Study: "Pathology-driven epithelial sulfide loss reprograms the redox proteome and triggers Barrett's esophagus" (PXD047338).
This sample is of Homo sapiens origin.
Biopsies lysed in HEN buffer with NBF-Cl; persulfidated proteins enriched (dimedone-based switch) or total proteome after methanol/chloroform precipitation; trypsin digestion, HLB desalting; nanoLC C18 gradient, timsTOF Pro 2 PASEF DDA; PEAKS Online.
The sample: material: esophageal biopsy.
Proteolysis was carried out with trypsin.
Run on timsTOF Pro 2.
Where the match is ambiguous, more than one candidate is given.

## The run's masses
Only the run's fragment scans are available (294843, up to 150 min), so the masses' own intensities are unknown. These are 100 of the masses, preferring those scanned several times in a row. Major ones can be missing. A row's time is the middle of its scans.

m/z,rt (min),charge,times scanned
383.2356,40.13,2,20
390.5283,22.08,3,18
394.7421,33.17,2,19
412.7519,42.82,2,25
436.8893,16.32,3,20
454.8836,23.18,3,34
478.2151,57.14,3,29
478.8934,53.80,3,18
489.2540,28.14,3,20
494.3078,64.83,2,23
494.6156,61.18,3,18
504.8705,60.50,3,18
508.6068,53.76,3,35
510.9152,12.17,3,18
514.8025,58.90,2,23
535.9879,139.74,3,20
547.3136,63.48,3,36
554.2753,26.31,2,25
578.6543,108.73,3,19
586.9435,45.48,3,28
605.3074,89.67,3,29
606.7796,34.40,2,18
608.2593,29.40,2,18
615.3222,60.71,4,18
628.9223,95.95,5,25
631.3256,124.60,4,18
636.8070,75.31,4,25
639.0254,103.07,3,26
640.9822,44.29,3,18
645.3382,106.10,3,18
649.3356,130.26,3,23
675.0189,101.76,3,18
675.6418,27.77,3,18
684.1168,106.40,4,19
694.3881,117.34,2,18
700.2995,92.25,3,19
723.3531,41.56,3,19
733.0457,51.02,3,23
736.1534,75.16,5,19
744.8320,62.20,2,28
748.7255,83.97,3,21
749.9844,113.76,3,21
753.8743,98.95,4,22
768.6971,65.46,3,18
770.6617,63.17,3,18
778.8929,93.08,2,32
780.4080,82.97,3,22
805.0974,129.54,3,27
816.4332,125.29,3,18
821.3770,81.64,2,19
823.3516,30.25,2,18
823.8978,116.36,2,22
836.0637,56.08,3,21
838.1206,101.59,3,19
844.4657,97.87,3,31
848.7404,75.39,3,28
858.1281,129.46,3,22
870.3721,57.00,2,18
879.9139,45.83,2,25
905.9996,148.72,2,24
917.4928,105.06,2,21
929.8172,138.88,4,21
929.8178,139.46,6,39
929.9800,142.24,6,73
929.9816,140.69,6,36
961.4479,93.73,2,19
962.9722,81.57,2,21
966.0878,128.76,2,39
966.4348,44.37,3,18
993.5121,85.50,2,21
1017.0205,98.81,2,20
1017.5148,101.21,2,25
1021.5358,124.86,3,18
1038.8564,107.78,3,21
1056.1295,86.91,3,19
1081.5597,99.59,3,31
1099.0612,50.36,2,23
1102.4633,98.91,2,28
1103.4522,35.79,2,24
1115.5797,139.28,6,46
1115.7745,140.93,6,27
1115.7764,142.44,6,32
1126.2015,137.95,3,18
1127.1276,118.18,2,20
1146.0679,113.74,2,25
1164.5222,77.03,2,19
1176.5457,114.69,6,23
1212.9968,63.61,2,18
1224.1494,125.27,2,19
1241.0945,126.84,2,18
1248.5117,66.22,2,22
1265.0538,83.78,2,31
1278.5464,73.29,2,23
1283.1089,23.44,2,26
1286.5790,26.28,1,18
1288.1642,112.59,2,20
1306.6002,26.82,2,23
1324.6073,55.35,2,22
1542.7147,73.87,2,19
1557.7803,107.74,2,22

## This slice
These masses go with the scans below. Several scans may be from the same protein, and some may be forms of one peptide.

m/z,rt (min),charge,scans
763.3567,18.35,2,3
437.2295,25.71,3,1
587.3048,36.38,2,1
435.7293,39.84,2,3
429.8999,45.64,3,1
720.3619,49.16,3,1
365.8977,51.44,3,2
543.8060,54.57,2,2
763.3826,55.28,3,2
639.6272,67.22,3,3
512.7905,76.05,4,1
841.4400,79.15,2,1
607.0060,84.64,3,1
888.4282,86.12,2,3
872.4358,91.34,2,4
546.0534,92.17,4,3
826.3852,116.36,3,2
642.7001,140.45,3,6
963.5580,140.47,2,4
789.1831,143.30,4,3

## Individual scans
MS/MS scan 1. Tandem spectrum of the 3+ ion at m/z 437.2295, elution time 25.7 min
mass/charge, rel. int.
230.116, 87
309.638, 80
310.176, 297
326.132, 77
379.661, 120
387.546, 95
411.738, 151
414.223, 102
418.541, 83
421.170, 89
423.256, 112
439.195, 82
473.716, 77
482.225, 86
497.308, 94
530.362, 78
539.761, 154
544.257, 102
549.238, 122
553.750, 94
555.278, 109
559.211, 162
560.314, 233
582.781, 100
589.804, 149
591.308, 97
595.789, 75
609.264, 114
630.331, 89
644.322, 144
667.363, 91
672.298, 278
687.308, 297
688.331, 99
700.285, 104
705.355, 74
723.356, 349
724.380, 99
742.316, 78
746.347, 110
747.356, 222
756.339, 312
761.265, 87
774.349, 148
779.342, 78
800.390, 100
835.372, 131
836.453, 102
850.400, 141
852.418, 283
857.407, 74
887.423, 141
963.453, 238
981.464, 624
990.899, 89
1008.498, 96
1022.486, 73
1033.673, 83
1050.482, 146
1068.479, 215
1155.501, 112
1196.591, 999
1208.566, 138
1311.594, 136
Peak labels:
m/z 310.176: y2
m/z 423.256: y3
m/z 482.225: y7-H2O 2+
m/z 555.278: y8 2+
m/z 559.211: int(EEYH)
m/z 560.314: y4
m/z 589.804: y9-H2O 2+
m/z 852.418: y6
m/z 887.423: b7
m/z 963.453: y7-H2O
m/z 981.464: y7
m/z 1196.591: y9
Putative peptide: ISKEEYHLYK
Confidence: 0.99
Lower-ranked matches: nothing close

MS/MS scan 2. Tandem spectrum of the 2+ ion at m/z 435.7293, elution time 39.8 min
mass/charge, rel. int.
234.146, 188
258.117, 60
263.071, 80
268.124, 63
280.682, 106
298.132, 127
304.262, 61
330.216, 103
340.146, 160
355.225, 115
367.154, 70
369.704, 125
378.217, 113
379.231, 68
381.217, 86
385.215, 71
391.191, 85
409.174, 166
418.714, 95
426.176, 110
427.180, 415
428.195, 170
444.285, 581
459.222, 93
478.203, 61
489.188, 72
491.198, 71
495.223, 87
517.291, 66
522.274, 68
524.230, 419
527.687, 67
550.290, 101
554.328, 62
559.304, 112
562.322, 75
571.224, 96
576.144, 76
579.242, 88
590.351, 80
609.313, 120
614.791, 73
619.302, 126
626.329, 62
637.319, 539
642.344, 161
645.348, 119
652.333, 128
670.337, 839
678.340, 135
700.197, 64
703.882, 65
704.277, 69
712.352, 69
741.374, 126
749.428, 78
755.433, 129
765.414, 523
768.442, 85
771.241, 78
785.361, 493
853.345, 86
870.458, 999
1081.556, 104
Peak labels:
m/z 234.146: y2
m/z 369.704: y7-NH3 2+
m/z 378.217: y7 2+
m/z 409.174: b4-H2O
m/z 427.180: b4
m/z 444.285: y4
m/z 524.230: b5
m/z 559.304: y5
m/z 619.302: b6-H2O
m/z 637.319: b6
m/z 642.344: y6
m/z 755.433: y7
m/z 870.458: precursor
Putative peptide: DLT[Dehydrated]DPISK
Confidence: 0.80
Lower-ranked matches: DLTD[Dehydrated]PISK 0.05

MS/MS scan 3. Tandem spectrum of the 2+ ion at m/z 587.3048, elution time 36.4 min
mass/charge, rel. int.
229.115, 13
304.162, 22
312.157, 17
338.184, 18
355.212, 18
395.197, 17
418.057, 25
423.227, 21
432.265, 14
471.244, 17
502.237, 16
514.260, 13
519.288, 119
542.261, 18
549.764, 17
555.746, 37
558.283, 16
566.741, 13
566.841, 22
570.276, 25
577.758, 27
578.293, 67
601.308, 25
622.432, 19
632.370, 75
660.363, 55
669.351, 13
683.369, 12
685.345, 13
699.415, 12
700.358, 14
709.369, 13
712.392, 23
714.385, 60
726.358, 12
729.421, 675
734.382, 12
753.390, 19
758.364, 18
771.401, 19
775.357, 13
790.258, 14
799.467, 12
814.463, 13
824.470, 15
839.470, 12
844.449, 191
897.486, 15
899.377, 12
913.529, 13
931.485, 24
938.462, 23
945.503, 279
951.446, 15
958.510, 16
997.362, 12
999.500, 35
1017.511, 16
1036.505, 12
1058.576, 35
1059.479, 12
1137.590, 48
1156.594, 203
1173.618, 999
Peak labels:
m/z 229.115: b2
m/z 304.162: y2
m/z 312.157: b3-H2O
m/z 432.265: y3
m/z 519.288: y4
m/z 578.293: precursor-H2O 2+
m/z 632.370: y5
m/z 712.392: y6-NH3
m/z 729.421: y6
m/z 844.449: y7
m/z 945.503: y8
m/z 999.500: b9
m/z 1058.576: y9
Putative peptide: DLTDPISKER
Confidence: 0.99
Lower-ranked matches: nothing close

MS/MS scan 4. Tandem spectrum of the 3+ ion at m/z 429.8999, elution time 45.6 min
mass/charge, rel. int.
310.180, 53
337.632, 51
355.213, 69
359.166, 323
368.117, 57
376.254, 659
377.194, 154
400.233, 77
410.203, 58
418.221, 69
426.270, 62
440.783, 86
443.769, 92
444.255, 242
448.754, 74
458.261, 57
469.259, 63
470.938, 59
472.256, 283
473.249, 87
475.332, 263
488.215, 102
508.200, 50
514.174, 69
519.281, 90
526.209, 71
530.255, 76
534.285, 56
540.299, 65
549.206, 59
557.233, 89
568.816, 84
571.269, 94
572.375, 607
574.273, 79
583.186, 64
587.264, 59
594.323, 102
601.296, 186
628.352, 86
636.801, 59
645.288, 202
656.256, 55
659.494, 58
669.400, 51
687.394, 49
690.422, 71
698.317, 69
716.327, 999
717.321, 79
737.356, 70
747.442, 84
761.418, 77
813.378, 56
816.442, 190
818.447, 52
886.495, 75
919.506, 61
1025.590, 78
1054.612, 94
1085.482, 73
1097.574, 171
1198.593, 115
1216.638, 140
Peak labels:
m/z 359.166: b4
m/z 376.254: y3
m/z 426.270: int(PVTK)
m/z 472.256: b5
m/z 475.332: y4
m/z 572.375: y5
m/z 601.296: b6
m/z 669.400: y6-H2O
m/z 687.394: y6
m/z 698.317: b7-H2O
m/z 716.327: b7
m/z 813.378: b8
m/z 816.442: y7
m/z 1216.638: y11
Putative peptide: AFT[Dehydrated]GIEDPVTKK
Confidence: 0.80
Lower-ranked matches: nothing close

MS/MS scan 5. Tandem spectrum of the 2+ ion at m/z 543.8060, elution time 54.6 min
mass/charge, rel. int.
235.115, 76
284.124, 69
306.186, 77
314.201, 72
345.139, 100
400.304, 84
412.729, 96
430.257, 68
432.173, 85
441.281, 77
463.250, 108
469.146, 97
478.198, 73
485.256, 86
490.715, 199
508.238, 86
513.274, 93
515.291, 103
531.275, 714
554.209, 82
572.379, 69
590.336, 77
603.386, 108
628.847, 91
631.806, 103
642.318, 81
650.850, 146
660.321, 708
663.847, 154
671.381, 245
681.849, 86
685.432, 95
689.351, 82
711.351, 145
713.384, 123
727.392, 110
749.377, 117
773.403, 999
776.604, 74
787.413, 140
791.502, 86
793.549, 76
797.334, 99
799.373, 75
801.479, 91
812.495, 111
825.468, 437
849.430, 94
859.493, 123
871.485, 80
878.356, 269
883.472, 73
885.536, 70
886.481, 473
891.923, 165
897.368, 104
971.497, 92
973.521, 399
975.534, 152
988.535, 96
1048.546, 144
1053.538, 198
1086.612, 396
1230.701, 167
Peak labels:
m/z 513.274: y5-H2O
m/z 531.275: y5
m/z 642.318: y6-H2O
m/z 660.321: y6
m/z 773.403: y7
m/z 883.472: b8
m/z 886.481: y8
m/z 973.521: y9
Putative peptide: ISILEPETGK
Confidence: 0.99
Lower-ranked matches: nothing close

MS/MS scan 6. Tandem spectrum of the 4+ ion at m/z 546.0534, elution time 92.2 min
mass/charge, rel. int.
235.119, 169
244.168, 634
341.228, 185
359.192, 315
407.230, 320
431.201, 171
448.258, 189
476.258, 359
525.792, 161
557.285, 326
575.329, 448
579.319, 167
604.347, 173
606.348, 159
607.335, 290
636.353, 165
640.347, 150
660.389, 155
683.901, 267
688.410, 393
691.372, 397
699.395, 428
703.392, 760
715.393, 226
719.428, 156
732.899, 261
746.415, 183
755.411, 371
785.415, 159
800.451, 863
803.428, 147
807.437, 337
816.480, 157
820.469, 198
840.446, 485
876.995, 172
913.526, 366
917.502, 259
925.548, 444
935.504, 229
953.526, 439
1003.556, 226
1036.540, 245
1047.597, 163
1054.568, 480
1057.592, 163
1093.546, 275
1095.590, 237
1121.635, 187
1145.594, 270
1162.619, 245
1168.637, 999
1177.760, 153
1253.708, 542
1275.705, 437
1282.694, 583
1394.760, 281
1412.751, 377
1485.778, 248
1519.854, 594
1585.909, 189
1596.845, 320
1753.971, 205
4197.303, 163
Peak labels:
m/z 244.168: y2
m/z 359.192: y3
m/z 448.258: y9-H2O 2+
m/z 476.258: int(PHLQ)
m/z 525.792: y10 2+
m/z 575.329: int(PHLQV)
m/z 691.372: b12 2+
m/z 699.395: y7
m/z 703.392: y13 2+
m/z 732.899: b13-H2O 2+
m/z 800.451: y8
m/z 876.995: y16 2+
m/z 913.526: y9
m/z 1003.556: b9
m/z 1596.845: b15
Putative peptide: ESVLPHLQVQHLTGGLIDPK
Confidence: 0.99
Lower-ranked matches: nothing close

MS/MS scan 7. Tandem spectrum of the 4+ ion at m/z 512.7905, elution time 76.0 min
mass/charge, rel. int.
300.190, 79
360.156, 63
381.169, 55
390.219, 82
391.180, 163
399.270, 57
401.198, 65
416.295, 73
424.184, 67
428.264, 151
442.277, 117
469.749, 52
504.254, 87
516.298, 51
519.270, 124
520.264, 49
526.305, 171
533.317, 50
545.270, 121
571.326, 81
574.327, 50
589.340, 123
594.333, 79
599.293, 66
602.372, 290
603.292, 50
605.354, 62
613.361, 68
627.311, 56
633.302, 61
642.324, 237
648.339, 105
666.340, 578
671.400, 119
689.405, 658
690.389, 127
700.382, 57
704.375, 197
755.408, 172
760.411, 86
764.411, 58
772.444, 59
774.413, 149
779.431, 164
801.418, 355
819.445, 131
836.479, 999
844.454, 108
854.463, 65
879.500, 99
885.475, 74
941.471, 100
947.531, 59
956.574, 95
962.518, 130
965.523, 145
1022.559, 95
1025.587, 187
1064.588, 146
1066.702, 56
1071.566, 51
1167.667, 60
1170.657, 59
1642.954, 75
Peak labels:
m/z 300.190: int(IVS)
m/z 390.219: y6 2+
m/z 391.180: y3
m/z 519.270: y4
m/z 533.317: b10-H2O 2+
m/z 589.340: y10 2+
m/z 648.339: y5-H2O
m/z 666.340: y5
m/z 774.413: b7
m/z 779.431: y6
m/z 836.479: y15 2+
m/z 947.531: y8-H2O
m/z 965.523: y8
m/z 1064.588: y9
m/z 1170.657: b11
Putative peptide: TKFGKPDPIVSVIFKDEK
Confidence: 0.99
Lower-ranked matches: nothing close

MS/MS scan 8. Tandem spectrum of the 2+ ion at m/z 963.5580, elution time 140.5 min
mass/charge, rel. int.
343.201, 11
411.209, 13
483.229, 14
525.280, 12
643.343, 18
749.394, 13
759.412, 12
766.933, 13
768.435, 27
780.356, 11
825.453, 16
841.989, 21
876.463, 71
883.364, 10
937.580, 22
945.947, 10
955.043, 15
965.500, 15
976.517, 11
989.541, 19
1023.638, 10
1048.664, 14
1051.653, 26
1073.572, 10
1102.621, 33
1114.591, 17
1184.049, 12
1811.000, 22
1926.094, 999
Peak labels:
m/z 841.989: y16 2+
m/z 876.463: y8
m/z 937.580: b9
m/z 955.043: precursor-NH3 2+
m/z 989.541: y9
m/z 1102.621: y10
m/z 1926.094: precursor
Putative peptide: KDPLSGLLLLPAALEGYR
Confidence: 0.60
Lower-ranked matches: nothing close

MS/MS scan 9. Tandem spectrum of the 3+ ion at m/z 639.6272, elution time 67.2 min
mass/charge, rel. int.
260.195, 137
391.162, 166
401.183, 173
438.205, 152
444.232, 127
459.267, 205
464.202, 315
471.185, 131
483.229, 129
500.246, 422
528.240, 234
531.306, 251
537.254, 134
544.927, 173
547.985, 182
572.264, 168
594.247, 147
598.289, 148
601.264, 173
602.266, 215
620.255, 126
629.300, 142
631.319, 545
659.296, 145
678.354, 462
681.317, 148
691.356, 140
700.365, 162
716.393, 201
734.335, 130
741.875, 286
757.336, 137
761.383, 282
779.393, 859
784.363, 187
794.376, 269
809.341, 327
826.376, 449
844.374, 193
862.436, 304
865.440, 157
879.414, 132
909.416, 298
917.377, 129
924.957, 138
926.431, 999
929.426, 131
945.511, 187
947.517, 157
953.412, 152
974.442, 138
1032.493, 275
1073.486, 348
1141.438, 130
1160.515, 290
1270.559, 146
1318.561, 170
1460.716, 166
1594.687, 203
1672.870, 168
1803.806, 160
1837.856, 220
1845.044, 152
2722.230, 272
Peak labels:
m/z 260.195: y2
m/z 391.162: int(TM[Oxidation]AA)
m/z 401.183: b4
m/z 483.229: b5-NH3
m/z 500.246: b5
m/z 528.240: y9-H2O 2+
m/z 531.306: y5
m/z 537.254: y9 2+
m/z 572.264: y10-NH3 2+
m/z 629.300: b6
m/z 678.354: y6
m/z 757.336: b7
m/z 761.383: y7-H2O
m/z 779.393: y7
m/z 826.376: b8-H2O
m/z 844.374: b8
m/z 909.416: y8-NH3
m/z 926.431: y8
m/z 1073.486: y9
m/z 1160.515: y10
m/z 1270.559: y11-H2O
Putative peptide: NATNVEQSFM[Oxidation]TM[Oxidation]AAEIK
Confidence: 0.99
Lower-ranked matches: nothing close

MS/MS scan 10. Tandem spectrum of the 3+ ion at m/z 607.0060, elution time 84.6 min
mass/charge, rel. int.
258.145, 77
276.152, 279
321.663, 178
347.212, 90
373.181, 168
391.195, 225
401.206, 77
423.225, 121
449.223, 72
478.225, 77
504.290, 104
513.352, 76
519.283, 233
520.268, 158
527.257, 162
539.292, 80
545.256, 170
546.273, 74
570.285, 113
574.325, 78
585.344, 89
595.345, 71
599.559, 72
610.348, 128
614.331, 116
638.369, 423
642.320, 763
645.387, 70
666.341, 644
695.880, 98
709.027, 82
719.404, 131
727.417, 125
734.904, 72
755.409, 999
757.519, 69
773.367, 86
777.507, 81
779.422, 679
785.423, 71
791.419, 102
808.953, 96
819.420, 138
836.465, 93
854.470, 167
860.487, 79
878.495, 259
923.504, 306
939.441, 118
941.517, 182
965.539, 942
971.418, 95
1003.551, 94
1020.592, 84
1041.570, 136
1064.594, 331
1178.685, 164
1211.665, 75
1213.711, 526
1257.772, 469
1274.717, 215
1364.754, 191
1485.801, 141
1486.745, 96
Against scan 7, this peptide measures about 229.14 Da lighter. Recurring here: scan 7's y4, y5, y6, y8, y9 and y15 2+. Shifted by that mass: scan 7's b11 to 941.517 (b9 here).
Peak labels:
m/z 258.145: y2-H2O
m/z 276.152: y2
m/z 321.663: b6 2+
m/z 391.195: int(FKD)
m/z 519.283: y4
m/z 527.257: b5-H2O
m/z 642.320: b6
m/z 666.341: y5
m/z 734.904: y13-H2O 2+
m/z 755.409: b7
m/z 779.422: y6
m/z 836.465: y15 2+
m/z 854.470: b8
m/z 860.487: y7-H2O
m/z 878.495: y7
m/z 923.504: b9-H2O
m/z 941.517: b9
m/z 965.539: y8
m/z 1064.594: y9
m/z 1274.717: y11
Putative peptide: FGKPDPIVSVIFKDEK
Confidence: 0.99
Lower-ranked matches: nothing close

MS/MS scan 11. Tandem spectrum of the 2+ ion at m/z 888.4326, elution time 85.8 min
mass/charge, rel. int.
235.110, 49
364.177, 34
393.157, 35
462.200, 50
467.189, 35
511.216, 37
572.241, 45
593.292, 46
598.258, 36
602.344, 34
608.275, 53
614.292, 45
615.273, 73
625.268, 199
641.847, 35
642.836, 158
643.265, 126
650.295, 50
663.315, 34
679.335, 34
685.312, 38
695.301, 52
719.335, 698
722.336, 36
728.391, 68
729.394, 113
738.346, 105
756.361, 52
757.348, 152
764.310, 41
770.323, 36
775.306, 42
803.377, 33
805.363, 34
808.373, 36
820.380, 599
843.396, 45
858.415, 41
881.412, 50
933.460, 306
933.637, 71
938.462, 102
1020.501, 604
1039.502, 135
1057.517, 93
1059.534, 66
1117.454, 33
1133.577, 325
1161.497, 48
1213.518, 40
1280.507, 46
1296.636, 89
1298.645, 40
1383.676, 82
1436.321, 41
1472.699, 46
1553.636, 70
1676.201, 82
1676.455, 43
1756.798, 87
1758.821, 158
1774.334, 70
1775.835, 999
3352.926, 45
Peak labels:
m/z 235.110: b2
m/z 462.200: b5-H2O
m/z 615.273: a6
m/z 625.268: b6-H2O
m/z 643.265: b6
m/z 719.335: y5
m/z 738.346: b7-H2O
m/z 756.361: b7
m/z 820.380: y6
m/z 843.396: b8
m/z 933.460: y7
m/z 938.462: b9-H2O
m/z 1020.501: y8
m/z 1039.502: b10-H2O
m/z 1057.517: b10
m/z 1133.577: y9
m/z 1296.636: y10
m/z 1383.676: y11
m/z 1775.835: precursor
Putative peptide: YAASSYLSLTPEQW[Dioxidation]K
Confidence: 0.75
Lower-ranked matches: nothing close

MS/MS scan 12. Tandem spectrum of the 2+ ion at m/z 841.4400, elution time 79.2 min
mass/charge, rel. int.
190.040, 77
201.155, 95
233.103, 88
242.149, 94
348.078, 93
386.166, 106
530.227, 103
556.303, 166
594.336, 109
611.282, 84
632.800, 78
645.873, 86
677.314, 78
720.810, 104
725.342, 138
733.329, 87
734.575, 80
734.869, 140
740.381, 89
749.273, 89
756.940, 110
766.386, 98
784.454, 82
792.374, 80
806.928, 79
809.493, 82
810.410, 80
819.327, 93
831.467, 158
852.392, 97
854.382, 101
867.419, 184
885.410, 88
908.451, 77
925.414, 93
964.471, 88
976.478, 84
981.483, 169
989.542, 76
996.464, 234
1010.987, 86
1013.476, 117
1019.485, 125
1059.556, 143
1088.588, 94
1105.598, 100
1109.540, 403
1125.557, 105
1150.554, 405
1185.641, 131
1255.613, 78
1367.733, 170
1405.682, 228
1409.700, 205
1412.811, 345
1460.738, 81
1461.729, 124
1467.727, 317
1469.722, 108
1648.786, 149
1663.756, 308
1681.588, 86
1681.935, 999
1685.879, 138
Peak labels:
m/z 556.303: b5
m/z 867.419: y8-H2O
m/z 885.410: y8
m/z 996.464: y9-NH3
m/z 1013.476: y9
m/z 1109.540: y10-NH3
m/z 1367.733: y12
Putative peptide: VSQLQIQFQGGFSSR
Confidence: 0.90
Lower-ranked matches: nothing close

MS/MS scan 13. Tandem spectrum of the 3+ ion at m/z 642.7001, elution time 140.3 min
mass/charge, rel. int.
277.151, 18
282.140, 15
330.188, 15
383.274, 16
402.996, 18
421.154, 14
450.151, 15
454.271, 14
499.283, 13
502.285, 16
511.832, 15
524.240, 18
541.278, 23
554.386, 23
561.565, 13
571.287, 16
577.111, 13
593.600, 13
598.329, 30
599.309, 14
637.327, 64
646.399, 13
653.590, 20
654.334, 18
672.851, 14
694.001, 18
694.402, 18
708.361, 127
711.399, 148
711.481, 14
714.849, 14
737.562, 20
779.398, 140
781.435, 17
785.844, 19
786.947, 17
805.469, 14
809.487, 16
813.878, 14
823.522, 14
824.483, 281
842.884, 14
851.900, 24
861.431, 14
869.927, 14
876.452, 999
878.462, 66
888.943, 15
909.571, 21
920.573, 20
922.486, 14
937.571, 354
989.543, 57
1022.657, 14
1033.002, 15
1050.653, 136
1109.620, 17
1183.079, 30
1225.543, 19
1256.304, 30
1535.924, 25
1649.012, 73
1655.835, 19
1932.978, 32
Peak labels:
m/z 454.271: b4
m/z 524.240: y4
m/z 598.329: b6
m/z 637.327: y5
m/z 708.361: y6
m/z 711.399: b7
m/z 779.398: y7
m/z 824.483: b8
m/z 876.452: y8
m/z 909.571: a9
m/z 937.571: b9
m/z 989.543: y9
m/z 1022.657: a10
m/z 1050.653: b10
Putative peptide: KDPLSGLLLLPAALEGYR
Confidence: 0.99
Lower-ranked matches: nothing close

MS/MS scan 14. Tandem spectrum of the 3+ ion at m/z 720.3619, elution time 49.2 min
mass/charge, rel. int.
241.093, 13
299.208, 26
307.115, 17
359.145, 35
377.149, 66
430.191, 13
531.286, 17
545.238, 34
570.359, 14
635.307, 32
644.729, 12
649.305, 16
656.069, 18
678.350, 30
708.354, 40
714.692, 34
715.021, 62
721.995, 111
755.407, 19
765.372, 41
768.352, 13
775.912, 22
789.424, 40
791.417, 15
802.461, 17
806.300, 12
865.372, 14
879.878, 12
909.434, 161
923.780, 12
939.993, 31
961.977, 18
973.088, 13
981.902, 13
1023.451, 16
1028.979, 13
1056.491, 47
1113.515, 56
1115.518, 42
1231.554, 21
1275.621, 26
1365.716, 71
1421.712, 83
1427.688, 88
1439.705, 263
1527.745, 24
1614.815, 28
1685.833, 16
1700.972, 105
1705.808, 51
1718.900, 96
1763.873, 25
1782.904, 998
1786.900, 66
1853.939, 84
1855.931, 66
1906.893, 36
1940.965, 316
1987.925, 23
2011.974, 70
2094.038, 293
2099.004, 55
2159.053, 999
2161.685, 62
Peak labels:
m/z 377.149: b4
m/z 545.238: b6
m/z 789.424: y7
m/z 961.977: y19-H2O 2+
m/z 1614.815: y15
m/z 1685.833: y16
m/z 1718.900: y17-CH4SO
m/z 1782.904: y17
m/z 1853.939: y18
m/z 1940.965: y19
m/z 2159.053: precursor
Putative peptide: M[Oxidation]ASAPASYGSTTTKPM[Oxidation]GLLSR
Confidence: 0.90
Lower-ranked matches: nothing close

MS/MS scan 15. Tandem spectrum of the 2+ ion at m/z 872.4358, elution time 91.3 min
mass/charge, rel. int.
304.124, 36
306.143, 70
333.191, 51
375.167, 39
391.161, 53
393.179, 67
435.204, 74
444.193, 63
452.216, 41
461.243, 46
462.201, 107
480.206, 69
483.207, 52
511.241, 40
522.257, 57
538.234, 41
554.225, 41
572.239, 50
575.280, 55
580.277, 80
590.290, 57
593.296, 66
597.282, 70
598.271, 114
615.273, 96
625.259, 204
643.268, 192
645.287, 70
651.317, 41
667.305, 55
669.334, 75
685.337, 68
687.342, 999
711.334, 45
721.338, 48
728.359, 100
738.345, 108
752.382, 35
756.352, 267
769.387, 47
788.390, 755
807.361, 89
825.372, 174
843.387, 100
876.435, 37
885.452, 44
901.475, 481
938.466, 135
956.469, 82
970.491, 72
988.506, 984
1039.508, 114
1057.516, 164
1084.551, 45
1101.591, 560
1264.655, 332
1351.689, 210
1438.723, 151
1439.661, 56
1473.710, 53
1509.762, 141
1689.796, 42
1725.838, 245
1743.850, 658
Peak labels:
m/z 306.143: b3
m/z 333.191: y2
m/z 375.167: b4-H2O
m/z 393.179: b4
m/z 452.216: a5
m/z 461.243: y3
m/z 462.201: b5-H2O
m/z 480.206: b5
m/z 590.290: y4
m/z 615.273: a6
m/z 625.259: b6-H2O
m/z 643.268: b6
m/z 669.334: y5-H2O
m/z 687.342: y5
m/z 728.359: a7
m/z 738.345: b7-H2O
m/z 756.352: b7
m/z 788.390: y6
m/z 825.372: b8-H2O
m/z 843.387: b8
m/z 901.475: y7
m/z 938.466: b9-H2O
m/z 956.469: b9
m/z 970.491: y8-H2O
m/z 988.506: y8
m/z 1039.508: b10-H2O
m/z 1057.516: b10
m/z 1084.551: y9-NH3
m/z 1101.591: y9
m/z 1264.655: y10
m/z 1351.689: y11
m/z 1438.723: y12
m/z 1509.762: y13
m/z 1743.850: precursor
Putative peptide: YAASSYLSLTPEQWK
Confidence: 0.99
Lower-ranked matches: nothing close

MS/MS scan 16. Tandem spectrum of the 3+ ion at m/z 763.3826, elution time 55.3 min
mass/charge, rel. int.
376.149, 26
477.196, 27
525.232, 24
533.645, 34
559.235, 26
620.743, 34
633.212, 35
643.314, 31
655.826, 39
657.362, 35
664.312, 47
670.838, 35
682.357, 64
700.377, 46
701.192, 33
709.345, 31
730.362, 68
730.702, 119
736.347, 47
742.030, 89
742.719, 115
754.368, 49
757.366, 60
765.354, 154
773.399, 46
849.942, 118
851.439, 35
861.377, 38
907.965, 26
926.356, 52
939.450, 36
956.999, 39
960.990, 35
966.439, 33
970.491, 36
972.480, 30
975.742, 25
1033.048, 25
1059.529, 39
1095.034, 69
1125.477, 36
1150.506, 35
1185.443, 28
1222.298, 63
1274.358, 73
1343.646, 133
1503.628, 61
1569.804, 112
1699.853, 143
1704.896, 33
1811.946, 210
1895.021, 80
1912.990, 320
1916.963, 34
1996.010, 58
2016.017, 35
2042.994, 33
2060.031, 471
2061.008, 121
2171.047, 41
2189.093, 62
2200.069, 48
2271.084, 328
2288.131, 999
Peak labels:
m/z 376.149: b3
m/z 477.196: b4
m/z 657.362: y6
m/z 730.362: y19 3+
m/z 730.702: y19 3+ iso1
m/z 849.942: y15 2+
m/z 956.999: y17 2+
m/z 972.480: y9
m/z 1059.529: b9
m/z 1095.034: y19 2+
m/z 1343.646: y12
m/z 1569.804: y14
m/z 1811.946: y16
m/z 1895.021: y17-H2O
m/z 1912.990: y17
m/z 1916.963: b16
m/z 2042.994: y18-NH3
m/z 2060.031: y18
m/z 2171.047: y19-H2O
m/z 2189.093: y19
m/z 2288.131: precursor
Putative peptide: VEM[Oxidation]TLEILNEKEADERPAGK
Confidence: 0.99
Lower-ranked matches: nothing close

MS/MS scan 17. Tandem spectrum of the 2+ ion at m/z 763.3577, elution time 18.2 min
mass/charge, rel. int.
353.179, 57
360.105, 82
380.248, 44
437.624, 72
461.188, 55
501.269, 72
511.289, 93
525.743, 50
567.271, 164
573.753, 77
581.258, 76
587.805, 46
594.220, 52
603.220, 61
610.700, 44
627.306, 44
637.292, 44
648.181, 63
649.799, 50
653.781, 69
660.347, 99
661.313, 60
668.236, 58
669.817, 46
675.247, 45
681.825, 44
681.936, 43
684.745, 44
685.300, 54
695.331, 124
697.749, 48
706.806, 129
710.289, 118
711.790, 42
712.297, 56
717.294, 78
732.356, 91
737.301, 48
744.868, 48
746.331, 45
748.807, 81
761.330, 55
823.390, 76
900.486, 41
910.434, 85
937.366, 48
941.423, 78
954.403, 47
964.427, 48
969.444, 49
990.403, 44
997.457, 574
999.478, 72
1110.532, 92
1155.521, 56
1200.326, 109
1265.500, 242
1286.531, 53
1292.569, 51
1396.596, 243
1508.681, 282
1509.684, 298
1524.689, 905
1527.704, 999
Peak labels:
m/z 567.271: y5
m/z 661.313: y12-H2O 2+
m/z 685.300: b7-H2O
m/z 695.331: y6
m/z 823.390: y7
m/z 910.434: y8
m/z 941.423: b9-H2O
m/z 997.457: y9
m/z 1110.532: y10
m/z 1292.569: b12
Putative peptide: EGTQLSSQQSVM[Oxidation]SK
Confidence: 0.99
Lower-ranked matches: nothing close

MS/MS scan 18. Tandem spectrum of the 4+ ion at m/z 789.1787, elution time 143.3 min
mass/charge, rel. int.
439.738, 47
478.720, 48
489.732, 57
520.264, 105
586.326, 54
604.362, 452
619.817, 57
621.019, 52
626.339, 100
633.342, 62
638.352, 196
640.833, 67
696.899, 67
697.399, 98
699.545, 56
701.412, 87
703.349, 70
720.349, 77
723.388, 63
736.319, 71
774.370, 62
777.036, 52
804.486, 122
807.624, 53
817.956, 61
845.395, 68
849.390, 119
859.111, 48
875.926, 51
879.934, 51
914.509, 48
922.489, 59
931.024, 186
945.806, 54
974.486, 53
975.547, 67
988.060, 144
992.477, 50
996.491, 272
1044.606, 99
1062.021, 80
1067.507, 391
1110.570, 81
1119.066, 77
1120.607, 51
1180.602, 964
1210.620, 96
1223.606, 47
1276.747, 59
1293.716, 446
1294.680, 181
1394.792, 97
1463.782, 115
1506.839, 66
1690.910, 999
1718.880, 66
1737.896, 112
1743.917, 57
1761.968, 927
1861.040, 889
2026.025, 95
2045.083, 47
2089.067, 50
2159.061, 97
Peak labels:
m/z 489.732: b9-H2O 2+
m/z 604.362: y6
m/z 621.019: y19 3+
m/z 633.342: b6
m/z 638.352: y13 2+
m/z 723.388: b14-H2O 2+
m/z 804.486: y8
m/z 922.489: y19-NH3 2+
m/z 931.024: y19 2+
m/z 996.491: b9
m/z 1067.507: b10
m/z 1110.570: b22-NH3 2+
m/z 1119.066: b22 2+
m/z 1180.602: b11
m/z 1210.620: b24-NH3 2+
m/z 1463.782: b14
m/z 1690.910: y17
m/z 1743.917: y18-H2O
m/z 1761.968: y18
m/z 1861.040: y19
m/z 2045.083: b20-H2O
Putative peptide: DGHLPISEFALLVAGETKPSSSLSIGSIISK
Confidence: 0.90
Lower-ranked matches: nothing close

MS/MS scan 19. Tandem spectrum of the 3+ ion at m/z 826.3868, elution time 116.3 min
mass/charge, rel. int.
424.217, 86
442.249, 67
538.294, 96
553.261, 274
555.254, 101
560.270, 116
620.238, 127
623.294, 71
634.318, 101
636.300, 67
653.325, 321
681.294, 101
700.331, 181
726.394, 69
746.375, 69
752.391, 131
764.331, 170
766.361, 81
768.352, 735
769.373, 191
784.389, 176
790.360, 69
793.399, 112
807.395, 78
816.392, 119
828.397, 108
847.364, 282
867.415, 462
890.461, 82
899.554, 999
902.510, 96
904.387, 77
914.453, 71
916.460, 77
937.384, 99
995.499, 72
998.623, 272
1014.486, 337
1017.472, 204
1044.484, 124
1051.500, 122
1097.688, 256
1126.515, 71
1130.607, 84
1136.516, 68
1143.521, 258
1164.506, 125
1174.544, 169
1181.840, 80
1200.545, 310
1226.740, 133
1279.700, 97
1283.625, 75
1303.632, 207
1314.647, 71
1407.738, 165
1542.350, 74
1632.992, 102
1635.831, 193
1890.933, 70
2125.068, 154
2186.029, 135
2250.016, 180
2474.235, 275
Peak labels:
m/z 538.294: y4
m/z 620.238: int(PMEVM[Dioxidation])
m/z 636.300: y5-NH3
m/z 653.325: y5
m/z 768.352: y6
m/z 847.364: b8
m/z 867.415: y7
m/z 904.387: b9
m/z 1014.486: y8
m/z 1017.472: b10
m/z 1126.515: y9-NH3
m/z 1136.516: a11
m/z 1143.521: y9
m/z 1164.506: b11
m/z 1200.545: y10
m/z 2250.016: y19
Putative peptide: AGVPMEVM[Dioxidation]GLM[Oxidation]LGEFVDDYTVR
Confidence: 0.50
Lower-ranked matches: AGVPM[Dioxidation]EVMGLM[Oxidation]LGEFVDDYTVR 0.35

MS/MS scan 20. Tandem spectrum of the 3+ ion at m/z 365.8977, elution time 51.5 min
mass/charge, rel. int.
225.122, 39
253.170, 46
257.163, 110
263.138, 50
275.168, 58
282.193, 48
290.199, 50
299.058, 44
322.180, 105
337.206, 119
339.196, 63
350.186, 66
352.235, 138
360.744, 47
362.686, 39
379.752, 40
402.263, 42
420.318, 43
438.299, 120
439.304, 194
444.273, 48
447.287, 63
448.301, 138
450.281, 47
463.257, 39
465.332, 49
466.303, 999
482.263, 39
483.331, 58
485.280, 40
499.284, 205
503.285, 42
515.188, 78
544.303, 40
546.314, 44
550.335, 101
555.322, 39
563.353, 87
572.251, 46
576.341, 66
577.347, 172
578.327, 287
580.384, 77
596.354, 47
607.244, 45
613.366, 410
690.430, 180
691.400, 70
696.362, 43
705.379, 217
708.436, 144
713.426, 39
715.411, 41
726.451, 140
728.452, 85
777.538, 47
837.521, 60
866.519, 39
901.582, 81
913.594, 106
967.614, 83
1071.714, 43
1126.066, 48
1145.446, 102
Peak labels:
m/z 225.122: b2-NH3
m/z 257.163: y2-H2O
m/z 275.168: y2
m/z 352.235: b3-H2O
m/z 402.263: b7-H2O 2+
m/z 466.303: b4-NH3
m/z 483.331: b4
m/z 499.284: y4-NH3
m/z 563.353: b5-NH3
m/z 580.384: b5
m/z 613.366: y5
m/z 690.430: b6-H2O
m/z 691.400: b6-NH3
m/z 708.436: b6
m/z 726.451: y6
m/z 837.521: y7-NH3
m/z 967.614: y8
Putative peptide: QLKLPQIQK
Confidence: 0.99
Lower-ranked matches: nothing close

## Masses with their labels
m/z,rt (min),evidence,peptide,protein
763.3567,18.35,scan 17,EGTQLSSQQSVM[Oxidation]SK,PARP14
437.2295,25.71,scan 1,ISKEEYHLYK,EVPL
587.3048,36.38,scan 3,DLTDPISKER,EVPL
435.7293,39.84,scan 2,DLT[Dehydrated]DPISK (site uncertain),EVPL
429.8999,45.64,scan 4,AFT[Dehydrated]GIEDPVTKK (uncertain),"EVPL, if the peptide is right"
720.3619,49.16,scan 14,M[Oxidation]ASAPASYGSTTTKPM[Oxidation]GLLSR,SCFD1
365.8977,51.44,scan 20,QLKLPQIQK,CHMP2A
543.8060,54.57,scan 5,ISILEPETGK,EVPL
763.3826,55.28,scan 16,VEM[Oxidation]TLEILNEKEADERPAGK,MYOF
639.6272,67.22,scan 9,NATNVEQSFM[Oxidation]TM[Oxidation]AAEIK,RAB1A
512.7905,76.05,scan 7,TKFGKPDPIVSVIFKDEK,MYOF
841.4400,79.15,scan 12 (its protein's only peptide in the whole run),VSQLQIQFQGGFSSR,NR2C2AP (rests on one peptide)
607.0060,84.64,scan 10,FGKPDPIVSVIFKDEK,MYOF
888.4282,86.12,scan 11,YAASSYLSLTPEQW[Dioxidation]K (uncertain),"IGLC2 (or a close relative), if the peptide is right"
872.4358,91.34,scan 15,YAASSYLSLTPEQWK,IGLC2 (or a close relative)
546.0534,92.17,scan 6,ESVLPHLQVQHLTGGLIDPK,EVPL
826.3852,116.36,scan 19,AGVPMEVM[Dioxidation]GLM[Oxidation]LGEFVDDYTVR (site uncertain),PSMD14
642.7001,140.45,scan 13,KDPLSGLLLLPAALEGYR,EVPL
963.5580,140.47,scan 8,KDPLSGLLLLPAALEGYR (uncertain),"EVPL, if the peptide is right"
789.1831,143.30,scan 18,DGHLPISEFALLVAGETKPSSSLSIGSIISK,EVPL

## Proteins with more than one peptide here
- Scans 1, 2, 3, 5, 6, 13 and 18: 7 peptides of Envoplakin (EVPL, Q92817). These scans cover residues 1686-1695, 1758-1798, 1929-1948, 1981-1990 and 2002-2019 of its 2033 residues. Scans 4 and 8 may belong here too.
- Scans 7, 10 and 16: 3 peptides of Myoferlin (MYOF, Q9NZM1). These scans cover residues 15-32 and 1966-1985 of its 2061 residues.